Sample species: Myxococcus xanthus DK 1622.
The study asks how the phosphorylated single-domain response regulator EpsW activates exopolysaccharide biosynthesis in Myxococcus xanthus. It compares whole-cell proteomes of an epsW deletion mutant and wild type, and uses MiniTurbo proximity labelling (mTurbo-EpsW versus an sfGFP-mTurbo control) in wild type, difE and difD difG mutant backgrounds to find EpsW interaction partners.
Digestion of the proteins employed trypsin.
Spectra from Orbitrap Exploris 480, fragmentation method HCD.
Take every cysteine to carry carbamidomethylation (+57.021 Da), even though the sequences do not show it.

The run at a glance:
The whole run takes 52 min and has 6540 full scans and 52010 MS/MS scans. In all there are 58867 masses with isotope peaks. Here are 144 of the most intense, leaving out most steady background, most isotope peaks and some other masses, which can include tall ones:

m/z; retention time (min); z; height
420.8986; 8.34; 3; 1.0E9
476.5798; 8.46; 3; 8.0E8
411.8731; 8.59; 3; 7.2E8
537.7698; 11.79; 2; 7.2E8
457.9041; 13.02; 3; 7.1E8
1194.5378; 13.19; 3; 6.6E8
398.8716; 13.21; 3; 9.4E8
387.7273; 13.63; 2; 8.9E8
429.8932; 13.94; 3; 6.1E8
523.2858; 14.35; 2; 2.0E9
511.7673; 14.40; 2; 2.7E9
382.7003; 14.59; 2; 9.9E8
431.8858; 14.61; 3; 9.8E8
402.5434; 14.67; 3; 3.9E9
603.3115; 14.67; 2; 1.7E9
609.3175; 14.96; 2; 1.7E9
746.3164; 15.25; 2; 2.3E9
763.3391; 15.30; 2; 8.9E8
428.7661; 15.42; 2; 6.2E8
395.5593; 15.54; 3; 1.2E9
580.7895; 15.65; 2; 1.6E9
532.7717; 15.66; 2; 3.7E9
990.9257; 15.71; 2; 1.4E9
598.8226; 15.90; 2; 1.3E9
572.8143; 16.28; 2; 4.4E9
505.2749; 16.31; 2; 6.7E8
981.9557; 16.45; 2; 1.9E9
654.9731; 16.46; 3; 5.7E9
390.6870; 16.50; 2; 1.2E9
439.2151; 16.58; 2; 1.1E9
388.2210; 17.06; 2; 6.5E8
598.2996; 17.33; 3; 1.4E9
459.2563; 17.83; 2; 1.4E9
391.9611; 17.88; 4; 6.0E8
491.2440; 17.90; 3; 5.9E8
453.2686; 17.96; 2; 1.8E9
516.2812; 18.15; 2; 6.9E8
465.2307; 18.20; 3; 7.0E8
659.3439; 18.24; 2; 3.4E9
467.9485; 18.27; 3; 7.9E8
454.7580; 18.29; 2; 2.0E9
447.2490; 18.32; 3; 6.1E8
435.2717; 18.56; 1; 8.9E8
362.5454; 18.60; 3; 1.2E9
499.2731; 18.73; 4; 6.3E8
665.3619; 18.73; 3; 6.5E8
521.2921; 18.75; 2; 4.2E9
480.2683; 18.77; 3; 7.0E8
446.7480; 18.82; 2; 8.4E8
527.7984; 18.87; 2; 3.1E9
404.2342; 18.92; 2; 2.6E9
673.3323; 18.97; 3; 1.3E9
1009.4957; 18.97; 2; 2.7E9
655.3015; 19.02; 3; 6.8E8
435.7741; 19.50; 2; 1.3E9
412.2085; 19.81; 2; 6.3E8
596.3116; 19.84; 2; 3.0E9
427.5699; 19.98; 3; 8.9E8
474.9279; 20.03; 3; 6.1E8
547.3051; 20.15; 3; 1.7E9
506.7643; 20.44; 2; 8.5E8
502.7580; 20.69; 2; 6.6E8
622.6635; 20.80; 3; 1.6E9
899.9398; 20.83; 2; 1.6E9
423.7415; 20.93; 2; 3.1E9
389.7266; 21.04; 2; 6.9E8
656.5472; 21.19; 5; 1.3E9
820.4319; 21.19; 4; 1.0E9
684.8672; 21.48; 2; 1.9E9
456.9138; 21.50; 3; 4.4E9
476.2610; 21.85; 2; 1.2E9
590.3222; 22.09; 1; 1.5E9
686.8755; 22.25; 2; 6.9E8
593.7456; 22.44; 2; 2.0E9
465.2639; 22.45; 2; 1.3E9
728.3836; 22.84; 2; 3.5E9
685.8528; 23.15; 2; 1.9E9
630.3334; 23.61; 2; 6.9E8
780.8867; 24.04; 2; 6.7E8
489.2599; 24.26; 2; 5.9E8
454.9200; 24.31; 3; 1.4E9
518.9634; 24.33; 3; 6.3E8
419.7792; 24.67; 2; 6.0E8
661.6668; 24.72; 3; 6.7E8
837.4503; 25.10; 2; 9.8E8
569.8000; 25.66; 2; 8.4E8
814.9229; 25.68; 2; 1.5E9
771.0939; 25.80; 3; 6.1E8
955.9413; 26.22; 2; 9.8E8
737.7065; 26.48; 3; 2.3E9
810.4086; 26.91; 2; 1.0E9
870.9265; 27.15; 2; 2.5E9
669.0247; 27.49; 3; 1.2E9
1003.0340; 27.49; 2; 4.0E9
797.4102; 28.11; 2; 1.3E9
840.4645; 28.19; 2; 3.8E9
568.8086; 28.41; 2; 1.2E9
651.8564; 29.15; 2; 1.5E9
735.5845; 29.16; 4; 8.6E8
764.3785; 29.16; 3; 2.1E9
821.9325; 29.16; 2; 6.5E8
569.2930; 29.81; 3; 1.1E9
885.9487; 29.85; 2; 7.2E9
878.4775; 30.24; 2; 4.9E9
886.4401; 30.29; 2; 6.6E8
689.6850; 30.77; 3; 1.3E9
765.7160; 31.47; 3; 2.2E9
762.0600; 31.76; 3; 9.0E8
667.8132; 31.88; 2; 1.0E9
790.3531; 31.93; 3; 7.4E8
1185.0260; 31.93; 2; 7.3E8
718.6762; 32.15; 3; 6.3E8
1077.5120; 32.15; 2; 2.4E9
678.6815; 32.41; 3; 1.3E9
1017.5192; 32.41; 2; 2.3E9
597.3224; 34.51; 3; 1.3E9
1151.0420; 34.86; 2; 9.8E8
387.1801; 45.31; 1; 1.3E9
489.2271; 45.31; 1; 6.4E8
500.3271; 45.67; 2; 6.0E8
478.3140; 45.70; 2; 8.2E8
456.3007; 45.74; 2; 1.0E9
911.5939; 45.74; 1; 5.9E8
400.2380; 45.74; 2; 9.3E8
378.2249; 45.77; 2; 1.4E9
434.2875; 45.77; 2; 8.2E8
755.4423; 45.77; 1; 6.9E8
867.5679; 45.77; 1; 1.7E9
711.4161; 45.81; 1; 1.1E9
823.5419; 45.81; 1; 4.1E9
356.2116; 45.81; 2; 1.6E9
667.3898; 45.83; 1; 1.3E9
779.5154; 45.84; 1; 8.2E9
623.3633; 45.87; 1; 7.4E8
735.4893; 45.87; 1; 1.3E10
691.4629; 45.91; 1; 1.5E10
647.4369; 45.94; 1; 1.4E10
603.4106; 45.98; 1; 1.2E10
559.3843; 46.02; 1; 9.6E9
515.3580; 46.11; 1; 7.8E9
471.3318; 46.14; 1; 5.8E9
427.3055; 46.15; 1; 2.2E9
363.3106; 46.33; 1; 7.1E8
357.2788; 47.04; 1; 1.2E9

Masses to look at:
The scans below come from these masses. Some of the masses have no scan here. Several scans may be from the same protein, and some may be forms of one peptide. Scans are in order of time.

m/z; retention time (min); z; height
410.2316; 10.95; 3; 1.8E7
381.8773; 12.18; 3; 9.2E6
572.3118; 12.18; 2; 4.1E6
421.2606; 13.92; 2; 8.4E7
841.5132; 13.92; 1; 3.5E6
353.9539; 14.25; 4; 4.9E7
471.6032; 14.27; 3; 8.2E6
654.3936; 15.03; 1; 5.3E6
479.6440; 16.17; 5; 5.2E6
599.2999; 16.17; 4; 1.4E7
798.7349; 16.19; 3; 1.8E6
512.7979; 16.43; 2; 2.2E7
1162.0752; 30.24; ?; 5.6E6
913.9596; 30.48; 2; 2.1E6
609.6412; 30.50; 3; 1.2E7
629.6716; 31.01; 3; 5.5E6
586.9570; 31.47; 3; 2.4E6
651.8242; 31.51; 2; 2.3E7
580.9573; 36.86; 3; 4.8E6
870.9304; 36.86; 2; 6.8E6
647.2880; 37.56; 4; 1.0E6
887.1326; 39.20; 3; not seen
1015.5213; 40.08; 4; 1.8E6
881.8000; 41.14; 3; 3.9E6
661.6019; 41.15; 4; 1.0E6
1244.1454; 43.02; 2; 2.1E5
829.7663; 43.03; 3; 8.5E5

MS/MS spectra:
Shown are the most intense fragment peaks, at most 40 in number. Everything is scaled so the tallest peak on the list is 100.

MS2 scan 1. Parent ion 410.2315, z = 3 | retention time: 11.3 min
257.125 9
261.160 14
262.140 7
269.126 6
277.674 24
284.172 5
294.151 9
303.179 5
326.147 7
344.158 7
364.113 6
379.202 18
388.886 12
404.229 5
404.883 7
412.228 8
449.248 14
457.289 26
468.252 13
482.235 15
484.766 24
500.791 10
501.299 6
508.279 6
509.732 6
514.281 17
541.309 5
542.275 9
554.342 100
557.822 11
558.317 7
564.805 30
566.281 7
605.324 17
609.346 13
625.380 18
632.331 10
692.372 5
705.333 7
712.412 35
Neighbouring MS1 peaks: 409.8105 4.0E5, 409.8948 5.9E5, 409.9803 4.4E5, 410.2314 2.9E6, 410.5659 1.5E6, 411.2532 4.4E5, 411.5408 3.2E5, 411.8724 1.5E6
Fragment annotation: 554.342 is y5+; 712.412 is y7+; 457.289 is y4+; 484.766 is y10++; 277.674 is y5++; 625.380 is y6+; 449.248 is y9++; 261.160 is b2+; 257.125 is int AGQ; 412.228 is y8-NH3++; 344.158 is int AGQS; 541.309 is y11++; 404.229 is precursor-H2O+++
Proposed peptide: FIAGQSAPPGKR 0.99
Source protein: Succinate--CoA ligase [ADP-forming] subunit alpha (sucD, Q1D6I8)

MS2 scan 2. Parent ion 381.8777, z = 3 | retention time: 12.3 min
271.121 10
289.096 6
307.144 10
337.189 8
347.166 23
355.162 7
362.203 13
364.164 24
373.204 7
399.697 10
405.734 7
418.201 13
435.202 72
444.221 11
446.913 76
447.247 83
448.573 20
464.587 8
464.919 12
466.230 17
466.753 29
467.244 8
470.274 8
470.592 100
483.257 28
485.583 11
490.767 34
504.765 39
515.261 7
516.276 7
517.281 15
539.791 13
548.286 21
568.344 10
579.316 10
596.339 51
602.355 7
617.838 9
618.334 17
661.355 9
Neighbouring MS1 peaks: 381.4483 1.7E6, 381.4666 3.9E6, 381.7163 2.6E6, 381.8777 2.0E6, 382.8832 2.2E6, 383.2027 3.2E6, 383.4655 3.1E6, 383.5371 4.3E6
Fragment annotation: 435.202 is y4+; 596.339 is b5+; 483.257 is b4+; 364.164 is y3+; 548.286 is y5+; 466.230 is b4-NH3+; 579.316 is b5-NH3+; 307.144 is y2+; 568.344 is a5+; 337.189 is b3-H2O+; 355.162 is int PEQ; 289.096 is int AGC
Proposed peptide: KPEQILAGCK 0.99
Source protein: Phosphate transport regulator (MXAN_2281, Q1DA21)

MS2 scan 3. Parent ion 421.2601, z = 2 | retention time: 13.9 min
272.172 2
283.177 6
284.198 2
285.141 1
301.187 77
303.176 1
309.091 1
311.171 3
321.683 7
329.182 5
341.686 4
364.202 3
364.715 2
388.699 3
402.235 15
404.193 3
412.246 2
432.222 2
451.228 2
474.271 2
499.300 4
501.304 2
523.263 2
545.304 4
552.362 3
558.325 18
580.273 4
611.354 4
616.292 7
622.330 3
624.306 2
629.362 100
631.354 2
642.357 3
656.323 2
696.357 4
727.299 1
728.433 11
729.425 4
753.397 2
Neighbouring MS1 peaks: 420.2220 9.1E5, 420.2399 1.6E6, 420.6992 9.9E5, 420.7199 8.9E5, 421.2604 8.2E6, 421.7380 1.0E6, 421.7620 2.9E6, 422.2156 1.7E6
Fragment annotation: 629.362 is y7+; 301.187 is y3+; 558.325 is y6+; 402.235 is y4+; 728.433 is y8+; 283.177 is y3-H2O+; 329.182 is int AGVT; 611.354 is y7-H2O+; 501.304 is y5+; 284.198 is b3+; 364.715 is y8++
Proposed peptide: LVAGVTPGK 0.99
Source protein: Succinate--CoA ligase [ADP-forming] subunit alpha (sucD, Q1D6I8)

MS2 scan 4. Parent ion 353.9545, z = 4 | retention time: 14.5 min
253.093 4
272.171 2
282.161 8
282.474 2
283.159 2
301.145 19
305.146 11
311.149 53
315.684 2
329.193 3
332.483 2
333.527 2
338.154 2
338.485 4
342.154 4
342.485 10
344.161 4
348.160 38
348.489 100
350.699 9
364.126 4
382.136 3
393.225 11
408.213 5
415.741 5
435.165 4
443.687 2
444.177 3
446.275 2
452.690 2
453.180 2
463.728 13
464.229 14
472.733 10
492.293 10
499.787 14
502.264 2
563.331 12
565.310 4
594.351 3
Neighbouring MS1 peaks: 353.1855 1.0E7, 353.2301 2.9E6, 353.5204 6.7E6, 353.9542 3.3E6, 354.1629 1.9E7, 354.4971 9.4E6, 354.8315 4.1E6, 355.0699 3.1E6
Fragment annotation: 499.787 is y9++; 565.310 is y10++; 329.193 is y3+; 594.351 is y5+; 333.527 is y9+++; 283.159 is y10++++
Proposed peptide: IGIMPGHIHKPGR 0.90
Source protein: Succinate--CoA ligase [ADP-forming] subunit alpha (sucD, Q1D6I8)

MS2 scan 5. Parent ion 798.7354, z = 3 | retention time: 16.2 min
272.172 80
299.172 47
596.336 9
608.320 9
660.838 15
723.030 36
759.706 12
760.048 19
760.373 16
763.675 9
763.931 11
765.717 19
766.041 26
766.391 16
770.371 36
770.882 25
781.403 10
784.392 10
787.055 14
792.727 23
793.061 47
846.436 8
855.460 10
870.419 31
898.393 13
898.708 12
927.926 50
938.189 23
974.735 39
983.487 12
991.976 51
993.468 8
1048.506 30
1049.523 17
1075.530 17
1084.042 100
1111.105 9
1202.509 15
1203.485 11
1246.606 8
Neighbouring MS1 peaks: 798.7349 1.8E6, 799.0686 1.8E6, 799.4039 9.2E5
Fragment annotation: 1084.042 is y19++; 991.976 is y17++; 927.926 is y16++; 299.172 is b3+; 793.061 is precursor-NH3+++; 723.030 is y19+++; 770.371 is y13++; 870.419 is y15++; 1048.506 is y18++; 792.727 is precursor-H2O+++; 765.717 is y20+++; 1075.530 is y19-NH3++; 766.391 is b14-NH3++; 660.838 is b12++; 855.460 is b8+; 608.320 is y5+; 846.436 is y7+
Proposed peptide: VQALKDAEHRGDEVTHTAFNR 0.90
Source protein: Phosphate transport regulator (MXAN_2281, Q1DA21)

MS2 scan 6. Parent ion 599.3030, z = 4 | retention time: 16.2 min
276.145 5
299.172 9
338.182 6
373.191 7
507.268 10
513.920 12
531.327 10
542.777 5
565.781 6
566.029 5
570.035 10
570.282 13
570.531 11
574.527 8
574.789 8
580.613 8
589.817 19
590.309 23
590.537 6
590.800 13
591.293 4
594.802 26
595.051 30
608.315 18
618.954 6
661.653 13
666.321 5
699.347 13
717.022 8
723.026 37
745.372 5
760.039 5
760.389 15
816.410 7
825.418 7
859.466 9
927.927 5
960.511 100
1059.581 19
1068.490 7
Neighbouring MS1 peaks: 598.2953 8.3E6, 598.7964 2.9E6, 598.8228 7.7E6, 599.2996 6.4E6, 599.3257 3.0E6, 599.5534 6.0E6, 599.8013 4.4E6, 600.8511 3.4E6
Same neutral mass as scan 5, at another charge and at about the same time. Recurring here: that scan's b3+, y5+, y16++ and y19+++.
Fragment annotation: 723.026 is y19+++; 595.051 is precursor-NH3++++; 594.802 is precursor-H2O++++; 590.309 is y5-H2O+; 608.315 is y5+; 699.347 is y18+++; 661.653 is y17+++; 513.920 is y13+++; 507.268 is y4+; 299.172 is b3+; 580.613 is y15+++; 825.418 is b15++; 816.410 is b15-H2O++; 373.191 is y6++; 618.954 is y16+++; 927.927 is y16++; 745.372 is y6+; 591.293 is y5-NH3+
Proposed peptide: VQALKDAEHRGDEVTHTAFNR 0.90
Source protein: Phosphate transport regulator (MXAN_2281, Q1DA21)
Likely co-fragmented peptide: HVTVNDLSVGR, charge 2, m/z 598.82; its peaks: 338.182 is b3+; 531.327 is y5+; 666.321 is b6+; 859.466 is y8+; 960.511 is y9+; 1059.581 is y10+

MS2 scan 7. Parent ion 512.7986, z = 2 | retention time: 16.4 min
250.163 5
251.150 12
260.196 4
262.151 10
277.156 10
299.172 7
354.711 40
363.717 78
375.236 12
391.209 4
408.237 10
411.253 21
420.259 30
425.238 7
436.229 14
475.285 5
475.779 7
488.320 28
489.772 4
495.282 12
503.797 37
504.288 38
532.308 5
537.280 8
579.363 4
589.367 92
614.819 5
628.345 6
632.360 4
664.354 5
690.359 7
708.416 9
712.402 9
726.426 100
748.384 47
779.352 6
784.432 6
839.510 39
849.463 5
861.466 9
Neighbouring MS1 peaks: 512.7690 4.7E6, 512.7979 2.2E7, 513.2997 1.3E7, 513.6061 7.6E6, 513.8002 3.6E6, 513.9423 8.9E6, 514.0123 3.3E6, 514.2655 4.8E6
Fragment annotation: 726.426 is y6+; 589.367 is y5+; 363.717 is y6++; 354.711 is y6-H2O++; 839.510 is y7+; 504.288 is precursor-NH3++; 503.797 is precursor-H2O++; 420.259 is y7++; 488.320 is y4+; 411.253 is y7-H2O++; 436.229 is b4+; 375.236 is y3+; 251.150 is int IH; 262.151 is y2+; 408.237 is a4+; 708.416 is y6-H2O+; 537.280 is b5+; 299.172 is b3+; 475.779 is y8-NH3++; 475.285 is y8-H2O++
Proposed peptide: GQIHTLLSR 0.99
Source protein: Phosphate transport regulator (MXAN_2281, Q1DA21)

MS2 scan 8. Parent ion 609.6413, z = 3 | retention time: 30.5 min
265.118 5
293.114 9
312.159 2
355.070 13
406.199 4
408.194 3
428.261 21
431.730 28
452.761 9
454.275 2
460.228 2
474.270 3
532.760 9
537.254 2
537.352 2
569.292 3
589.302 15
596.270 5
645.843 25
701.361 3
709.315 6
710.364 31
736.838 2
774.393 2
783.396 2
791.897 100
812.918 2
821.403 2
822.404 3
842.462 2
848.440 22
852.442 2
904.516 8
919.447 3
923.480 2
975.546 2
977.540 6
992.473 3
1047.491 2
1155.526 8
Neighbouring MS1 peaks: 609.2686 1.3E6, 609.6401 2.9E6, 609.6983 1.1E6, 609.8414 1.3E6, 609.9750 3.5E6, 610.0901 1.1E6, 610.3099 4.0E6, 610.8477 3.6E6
Fragment annotation: 791.897 is y13++; 710.364 is y12++; 431.730 is y7++; 645.843 is y11++; 848.440 is y14++; 428.261 is y4+; 589.302 is y10++; 532.760 is y9++; 293.114 is int YE; 265.118 is int YE-CO; 406.199 is int LYE; 701.361 is y12-H2O++; 408.194 is b3+; 1047.491 is y9-NH3+
Proposed peptide: MLYELLSDYRDVGPR 0.99
Source protein: Phosphate transport regulator (MXAN_2281, Q1DA21)

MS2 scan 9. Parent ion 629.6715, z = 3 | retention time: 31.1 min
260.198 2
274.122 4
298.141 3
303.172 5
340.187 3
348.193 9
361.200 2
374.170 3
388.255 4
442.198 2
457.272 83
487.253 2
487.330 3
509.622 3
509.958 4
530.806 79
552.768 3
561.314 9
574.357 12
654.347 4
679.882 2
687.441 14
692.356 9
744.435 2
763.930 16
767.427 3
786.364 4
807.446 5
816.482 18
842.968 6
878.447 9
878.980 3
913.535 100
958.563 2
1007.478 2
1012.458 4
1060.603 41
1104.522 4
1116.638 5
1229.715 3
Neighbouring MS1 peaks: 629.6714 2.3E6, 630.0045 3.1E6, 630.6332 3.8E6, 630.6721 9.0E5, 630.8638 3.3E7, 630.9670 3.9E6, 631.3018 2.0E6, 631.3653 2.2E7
Fragment annotation: 763.930 is y14++; 842.968 is y16++; 1116.638 is y10+; 807.446 is y15++; 274.122 is b3+; 1012.458 is b11-H2O+; 1229.715 is y11+; 487.330 is y4+; 744.435 is y6+; 679.882 is y12++; 958.563 is y8+
Proposed peptide: MAASPAELGTTLQEALKR 0.90
Source protein: Succinate--CoA ligase [ADP-forming] subunit alpha (sucD, Q1D6I8)

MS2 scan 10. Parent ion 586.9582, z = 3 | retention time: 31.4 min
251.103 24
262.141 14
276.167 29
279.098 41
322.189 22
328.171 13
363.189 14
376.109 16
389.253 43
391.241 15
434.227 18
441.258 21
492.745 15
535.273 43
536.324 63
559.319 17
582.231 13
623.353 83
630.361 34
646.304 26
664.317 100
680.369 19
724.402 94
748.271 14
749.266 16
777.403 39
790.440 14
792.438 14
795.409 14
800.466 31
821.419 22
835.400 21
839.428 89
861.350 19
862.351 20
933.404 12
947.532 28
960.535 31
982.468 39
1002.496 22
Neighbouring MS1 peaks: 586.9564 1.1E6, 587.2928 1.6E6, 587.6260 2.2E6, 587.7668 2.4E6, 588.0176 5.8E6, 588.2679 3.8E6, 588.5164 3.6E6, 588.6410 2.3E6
Fragment annotation: 664.317 is y6+; 535.273 is y5+; 982.468 is b7+; 777.403 is y7+; 646.304 is y6-H2O+; 835.400 is b6+; 434.227 is y4+; 363.189 is y3+; 262.141 is y2+
Proposed peptide: WKEIYDFIETATDK 0.99
Source protein: Phosphate transport regulator (MXAN_2281, Q1DA21)

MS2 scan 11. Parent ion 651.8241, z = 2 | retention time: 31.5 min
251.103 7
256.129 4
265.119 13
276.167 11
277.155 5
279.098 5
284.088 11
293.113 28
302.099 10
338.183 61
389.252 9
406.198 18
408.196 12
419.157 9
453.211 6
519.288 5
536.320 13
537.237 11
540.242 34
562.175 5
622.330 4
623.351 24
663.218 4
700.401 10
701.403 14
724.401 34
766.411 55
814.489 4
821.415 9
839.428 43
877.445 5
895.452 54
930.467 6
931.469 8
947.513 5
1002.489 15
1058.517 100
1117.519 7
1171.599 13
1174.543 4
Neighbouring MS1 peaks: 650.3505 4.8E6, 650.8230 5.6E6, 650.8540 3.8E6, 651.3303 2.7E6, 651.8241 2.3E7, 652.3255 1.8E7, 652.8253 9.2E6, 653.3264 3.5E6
Fragment annotation: 1058.517 is y8+; 338.183 is y2+; 766.411 is y6+; 895.452 is y7+; 540.242 is y4+; 293.113 is int YE; 406.198 is int LYE; 265.119 is int YE-CO; 1171.599 is y9+; 408.196 is b3+; 537.237 is b4+; 251.103 is int DY-CO; 453.211 is y3+; 277.155 is int LY; 279.098 is int DY; 877.445 is y7-H2O+
Proposed peptide: MLYELLSDYR 0.99
Source protein: Phosphate transport regulator (MXAN_2281, Q1DA21)

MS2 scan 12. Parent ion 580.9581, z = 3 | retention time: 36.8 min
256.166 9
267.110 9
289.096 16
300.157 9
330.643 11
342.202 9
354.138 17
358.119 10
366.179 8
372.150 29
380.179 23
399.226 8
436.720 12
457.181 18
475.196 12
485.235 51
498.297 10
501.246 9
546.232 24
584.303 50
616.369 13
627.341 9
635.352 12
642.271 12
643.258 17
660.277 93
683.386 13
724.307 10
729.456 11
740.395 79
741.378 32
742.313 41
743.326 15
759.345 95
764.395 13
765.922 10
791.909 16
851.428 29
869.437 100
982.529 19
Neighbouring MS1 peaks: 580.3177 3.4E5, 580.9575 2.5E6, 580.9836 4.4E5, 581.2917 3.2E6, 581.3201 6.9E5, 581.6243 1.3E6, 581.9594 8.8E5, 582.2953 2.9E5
Fragment annotation: 869.437 is y8+; 759.345 is b7+; 660.277 is b6+; 740.395 is y7+; 485.235 is y4+; 584.303 is y5+; 742.313 is b7-NH3+; 851.428 is y8-H2O+; 372.150 is y3+; 546.232 is b5+; 982.529 is y9+; 457.181 is b4-H2O+; 354.138 is y3-H2O+; 289.096 is b2+; 642.271 is b6-H2O+; 475.196 is b4+; 358.119 is b3-H2O+; 256.166 is int GVV; 300.157 is int IEG; 267.110 is int EH; 342.202 is int VIE; 399.226 is int VIEG
Proposed peptide: CQSVANVIEGVVLEHS 0.99
Source protein: Phosphate transport regulator (MXAN_2281, Q1DA21)

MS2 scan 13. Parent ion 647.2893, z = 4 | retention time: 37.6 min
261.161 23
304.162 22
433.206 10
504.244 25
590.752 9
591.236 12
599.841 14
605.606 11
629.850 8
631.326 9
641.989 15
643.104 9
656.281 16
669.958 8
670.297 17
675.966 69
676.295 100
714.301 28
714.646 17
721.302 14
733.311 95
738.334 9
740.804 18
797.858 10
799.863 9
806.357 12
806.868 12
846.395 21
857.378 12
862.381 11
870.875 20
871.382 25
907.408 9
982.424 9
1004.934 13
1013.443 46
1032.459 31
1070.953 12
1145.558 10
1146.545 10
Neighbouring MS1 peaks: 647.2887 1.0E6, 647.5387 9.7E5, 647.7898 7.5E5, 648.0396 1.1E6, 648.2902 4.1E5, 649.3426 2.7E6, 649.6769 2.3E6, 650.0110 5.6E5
Fragment annotation: 676.295 is y6+; 733.311 is y7+; 1013.443 is y19++; 1032.459 is y10+; 504.244 is y4+; 261.161 is b2+; 304.162 is y2+; 846.395 is y8+; 1004.934 is y19-NH3++; 857.378 is b8-NH3+; 1070.953 is y20++; 1145.558 is y11+; 433.206 is y3+; 907.408 is y17++
Proposed peptide: LFNADPDTDAVIMIGEIGGDAEER with a calcium ion in place of two protons (+37.947 Da) (unlocalised) 0.90
Source protein: Succinate--CoA ligase [ADP-forming] subunit alpha (sucD, Q1D6I8)

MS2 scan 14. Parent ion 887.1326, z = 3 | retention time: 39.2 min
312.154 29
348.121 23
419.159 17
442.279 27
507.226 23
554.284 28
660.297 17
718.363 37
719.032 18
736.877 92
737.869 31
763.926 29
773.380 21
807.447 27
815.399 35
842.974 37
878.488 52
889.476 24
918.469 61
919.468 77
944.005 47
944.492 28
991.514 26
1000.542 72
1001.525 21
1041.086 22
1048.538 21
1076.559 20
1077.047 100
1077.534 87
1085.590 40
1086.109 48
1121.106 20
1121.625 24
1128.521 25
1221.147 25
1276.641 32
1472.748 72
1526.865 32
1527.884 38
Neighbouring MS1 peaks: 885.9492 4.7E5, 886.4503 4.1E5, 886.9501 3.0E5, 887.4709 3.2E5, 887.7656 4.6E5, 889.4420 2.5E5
Relative to scan 9, this peptide measures about 772.38 Da heavier. Shared peaks include that scan's y14++, y15++ and y16++.
Fragment annotation: 1000.542 is y19++; 878.488 is y17++; 944.005 is y18++; 1085.590 is y21++; 842.974 is y16++; 1526.865 is y14+; 763.926 is y14++; 807.447 is y15++; 1221.147 is y24++; 348.121 is b3+; 773.380 is b8+; 1121.106 is y22++; 660.297 is b7+; 419.159 is b4+
Proposed peptide: AM[+15.9949]EAAGILMAASPAELGTTLQEALKR 0.90
Source protein: Succinate--CoA ligase [ADP-forming] subunit alpha (sucD, Q1D6I8)

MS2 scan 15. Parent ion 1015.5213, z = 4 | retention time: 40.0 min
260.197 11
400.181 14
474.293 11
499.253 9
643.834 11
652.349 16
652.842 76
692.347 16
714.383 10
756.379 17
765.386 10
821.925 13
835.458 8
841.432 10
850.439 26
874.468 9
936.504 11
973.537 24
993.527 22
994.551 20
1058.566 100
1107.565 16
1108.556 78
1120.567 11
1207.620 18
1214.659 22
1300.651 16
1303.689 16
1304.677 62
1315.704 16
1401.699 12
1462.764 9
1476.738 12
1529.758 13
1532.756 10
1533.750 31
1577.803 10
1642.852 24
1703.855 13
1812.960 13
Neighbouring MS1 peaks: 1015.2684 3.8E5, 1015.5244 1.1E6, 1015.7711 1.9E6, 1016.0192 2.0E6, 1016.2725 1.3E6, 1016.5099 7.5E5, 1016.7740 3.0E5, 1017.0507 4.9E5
Fragment annotation: 1108.556 is y10+; 652.842 is y12++; 1304.677 is y12+; 1533.750 is y15+; 850.439 is b16++; 1642.852 is b15+; 993.527 is y9+; 1207.620 is y11+; 756.379 is b14-H2O++; 692.347 is b13-H2O++; 1300.651 is b12+; 1529.758 is b14+; 821.925 is b15++; 1812.960 is b17+; 1703.855 is y17+; 1476.738 is y14+; 1401.699 is b13+; 1120.567 is b22-NH3++; 474.293 is y4+; 643.834 is y12-H2O++; 260.197 is y2+; 936.504 is y8+; 841.432 is b16-H2O++; 765.386 is b14++; 835.458 is y7+
Proposed peptide: SGTLTYEAVHQLTQLGLGQSTAVGIGGDPVN[+0.9840]GTDFVDVLK 0.90
Source protein: Succinate--CoA ligase [ADP-forming] subunit alpha (sucD, Q1D6I8)

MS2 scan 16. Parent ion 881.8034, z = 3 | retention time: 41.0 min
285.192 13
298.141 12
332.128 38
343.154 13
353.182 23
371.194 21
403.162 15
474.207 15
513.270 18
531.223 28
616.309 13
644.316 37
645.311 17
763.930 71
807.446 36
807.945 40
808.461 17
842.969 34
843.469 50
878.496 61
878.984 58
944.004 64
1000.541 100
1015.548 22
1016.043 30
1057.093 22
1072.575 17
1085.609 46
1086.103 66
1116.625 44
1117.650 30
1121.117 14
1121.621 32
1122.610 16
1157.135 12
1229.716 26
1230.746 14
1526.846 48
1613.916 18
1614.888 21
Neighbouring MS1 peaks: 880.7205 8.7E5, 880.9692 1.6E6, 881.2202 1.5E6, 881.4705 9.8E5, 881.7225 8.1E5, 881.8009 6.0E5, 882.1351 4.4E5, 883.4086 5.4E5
Against scan 14, this peptide measures about 15.99 Da lighter. Shared peaks include scan 14's y14++, y15++, y16++, y17++, y18++, y19++, y21++ and y22++. Shifted by that mass: scan 14's b3+ to 332.128, b4+ to 403.162, b7+ to 644.316.
Fragment annotation: 1000.541 is y19++; 763.930 is y14++; 1086.103 is y21++ M+1; 944.004 is y18++; 878.496 is y17++; 843.469 is y16++ M+1; 1526.846 is y14+; 1085.609 is y21++; 1116.625 is y10+; 807.945 is y15++ M+1; 332.128 is b3+; 644.316 is b7+; 807.446 is y15++; 842.969 is y16++; 1121.621 is y22++ M+1; 531.223 is b6+; 1229.716 is y11+; 353.182 is int LQE-H2O; 1057.093 is y20++; 371.194 is int LQE; 1613.916 is y15+; 474.207 is b5+; 403.162 is b4+; 1121.117 is y22++; 616.309 is a7+; 298.141 is int PAE
Proposed peptide: AMEAAGILMAASPAELGTTLQEALKR 0.90
Source protein: Succinate--CoA ligase [ADP-forming] subunit alpha (sucD, Q1D6I8)

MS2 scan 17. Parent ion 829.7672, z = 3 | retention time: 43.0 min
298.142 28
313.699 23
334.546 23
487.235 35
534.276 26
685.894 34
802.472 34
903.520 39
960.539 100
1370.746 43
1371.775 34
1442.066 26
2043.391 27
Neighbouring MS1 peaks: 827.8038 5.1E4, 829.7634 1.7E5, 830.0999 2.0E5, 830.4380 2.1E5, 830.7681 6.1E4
Fragment annotation: 960.539 is y9+; 1370.746 is y13+; 903.520 is y8+; 685.894 is y13++; 802.472 is y7+; 298.142 is int PAE
Proposed peptide: AMEAAGILMAASPAELGTTLQEALK 0.60
Source protein: Succinate--CoA ligase [ADP-forming] subunit alpha (sucD, Q1D6I8), if the peptide is right

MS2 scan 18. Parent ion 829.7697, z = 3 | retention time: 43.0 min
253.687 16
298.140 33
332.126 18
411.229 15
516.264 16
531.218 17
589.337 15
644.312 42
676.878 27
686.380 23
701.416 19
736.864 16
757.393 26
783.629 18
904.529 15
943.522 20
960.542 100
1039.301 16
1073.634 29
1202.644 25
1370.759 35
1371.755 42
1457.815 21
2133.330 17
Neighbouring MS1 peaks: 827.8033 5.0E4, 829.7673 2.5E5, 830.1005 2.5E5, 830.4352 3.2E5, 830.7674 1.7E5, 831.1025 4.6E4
Compared with scan 16, this peptide measures about 156.10 Da lighter. The peaks in common include that scan's b3+, b6+ and b7+. Moved by the same mass: scan 16's y10+ to 960.542 (y9+ here), y11+ to 1073.634 (y10+ here), y14+ to 1370.759 (y13+ here).
Fragment annotation: 960.542 is y9+; 644.312 is b7+; 1371.755 is y13+ M+1; 1370.759 is y13+; 298.140 is int PAE; 1073.634 is y10+; 676.878 is y13-H2O++; 757.393 is b8+; 1202.644 is y11+; 943.522 is y9-NH3+; 701.416 is y6+; 332.126 is b3+; 531.218 is b6+
Proposed peptide: AMEAAGILMAASPAELGTTLQEALK 0.90
Source protein: Succinate--CoA ligase [ADP-forming] subunit alpha (sucD, Q1D6I8)

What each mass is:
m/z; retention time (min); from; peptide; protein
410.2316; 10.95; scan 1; FIAGQSAPPGKR; sucD
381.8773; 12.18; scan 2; KPEQILAGCK; Phosphate transport regulator (Q1DA21)
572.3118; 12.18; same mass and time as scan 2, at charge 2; KPEQILAGCK; Phosphate transport regulator (Q1DA21)
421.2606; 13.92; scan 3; LVAGVTPGK; sucD
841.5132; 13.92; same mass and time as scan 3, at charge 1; LVAGVTPGK; sucD
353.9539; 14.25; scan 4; IGIMPGHIHKPGR; sucD
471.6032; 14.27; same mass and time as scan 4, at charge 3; IGIMPGHIHKPGR; sucD
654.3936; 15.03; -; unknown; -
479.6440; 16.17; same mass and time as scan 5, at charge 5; VQALKDAEHRGDEVTHTAFNR; Phosphate transport regulator (Q1DA21)
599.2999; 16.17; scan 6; VQALKDAEHRGDEVTHTAFNR; Phosphate transport regulator (Q1DA21)
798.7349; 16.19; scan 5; VQALKDAEHRGDEVTHTAFNR; Phosphate transport regulator (Q1DA21)
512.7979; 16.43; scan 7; GQIHTLLSR; Phosphate transport regulator (Q1DA21)
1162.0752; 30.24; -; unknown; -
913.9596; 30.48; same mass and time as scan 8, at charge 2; MLYELLSDYRDVGPR; Phosphate transport regulator (Q1DA21)
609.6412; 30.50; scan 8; MLYELLSDYRDVGPR; Phosphate transport regulator (Q1DA21)
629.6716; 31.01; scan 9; MAASPAELGTTLQEALKR; sucD
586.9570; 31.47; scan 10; WKEIYDFIETATDK; Phosphate transport regulator (Q1DA21)
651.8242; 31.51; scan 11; MLYELLSDYR; Phosphate transport regulator (Q1DA21)
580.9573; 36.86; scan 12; CQSVANVIEGVVLEHS; Phosphate transport regulator (Q1DA21)
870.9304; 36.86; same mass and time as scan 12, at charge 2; CQSVANVIEGVVLEHS; Phosphate transport regulator (Q1DA21)
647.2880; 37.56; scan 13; LFNADPDTDAVIMIGEIGGDAEER with a calcium ion in place of two protons (+37.947 Da); the site is not settled; sucD
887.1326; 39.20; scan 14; AM[+15.9949]EAAGILMAASPAELGTTLQEALKR; sucD
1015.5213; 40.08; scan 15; SGTLTYEAVHQLTQLGLGQSTAVGIGGDPVN[+0.9840]GTDFVDVLK; sucD
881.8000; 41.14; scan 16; AMEAAGILMAASPAELGTTLQEALKR; sucD
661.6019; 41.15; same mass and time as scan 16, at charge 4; AMEAAGILMAASPAELGTTLQEALKR; sucD
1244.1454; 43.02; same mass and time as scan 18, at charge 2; AMEAAGILMAASPAELGTTLQEALK; sucD
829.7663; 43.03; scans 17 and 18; AMEAAGILMAASPAELGTTLQEALK; sucD

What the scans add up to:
- Scans 1, 3, 4, 9, 13, 14, 15, 16 and 18: 8 peptides of Succinate--CoA ligase [ADP-forming] subunit alpha (sucD, Q1D6I8). These scans cover residues 35-43, 138-150, 157-220, 236-247 and 268-293 of its 299 residues. Scan 17 may belong here too.
- Scans 2, 5, 6, 7, 8, 10, 11 and 12: 7 peptides of Phosphate transport regulator (MXAN_2281, Q1DA21). These scans cover residues 29-64, 76-84, 137-146 and 179-208 of its 208 residues.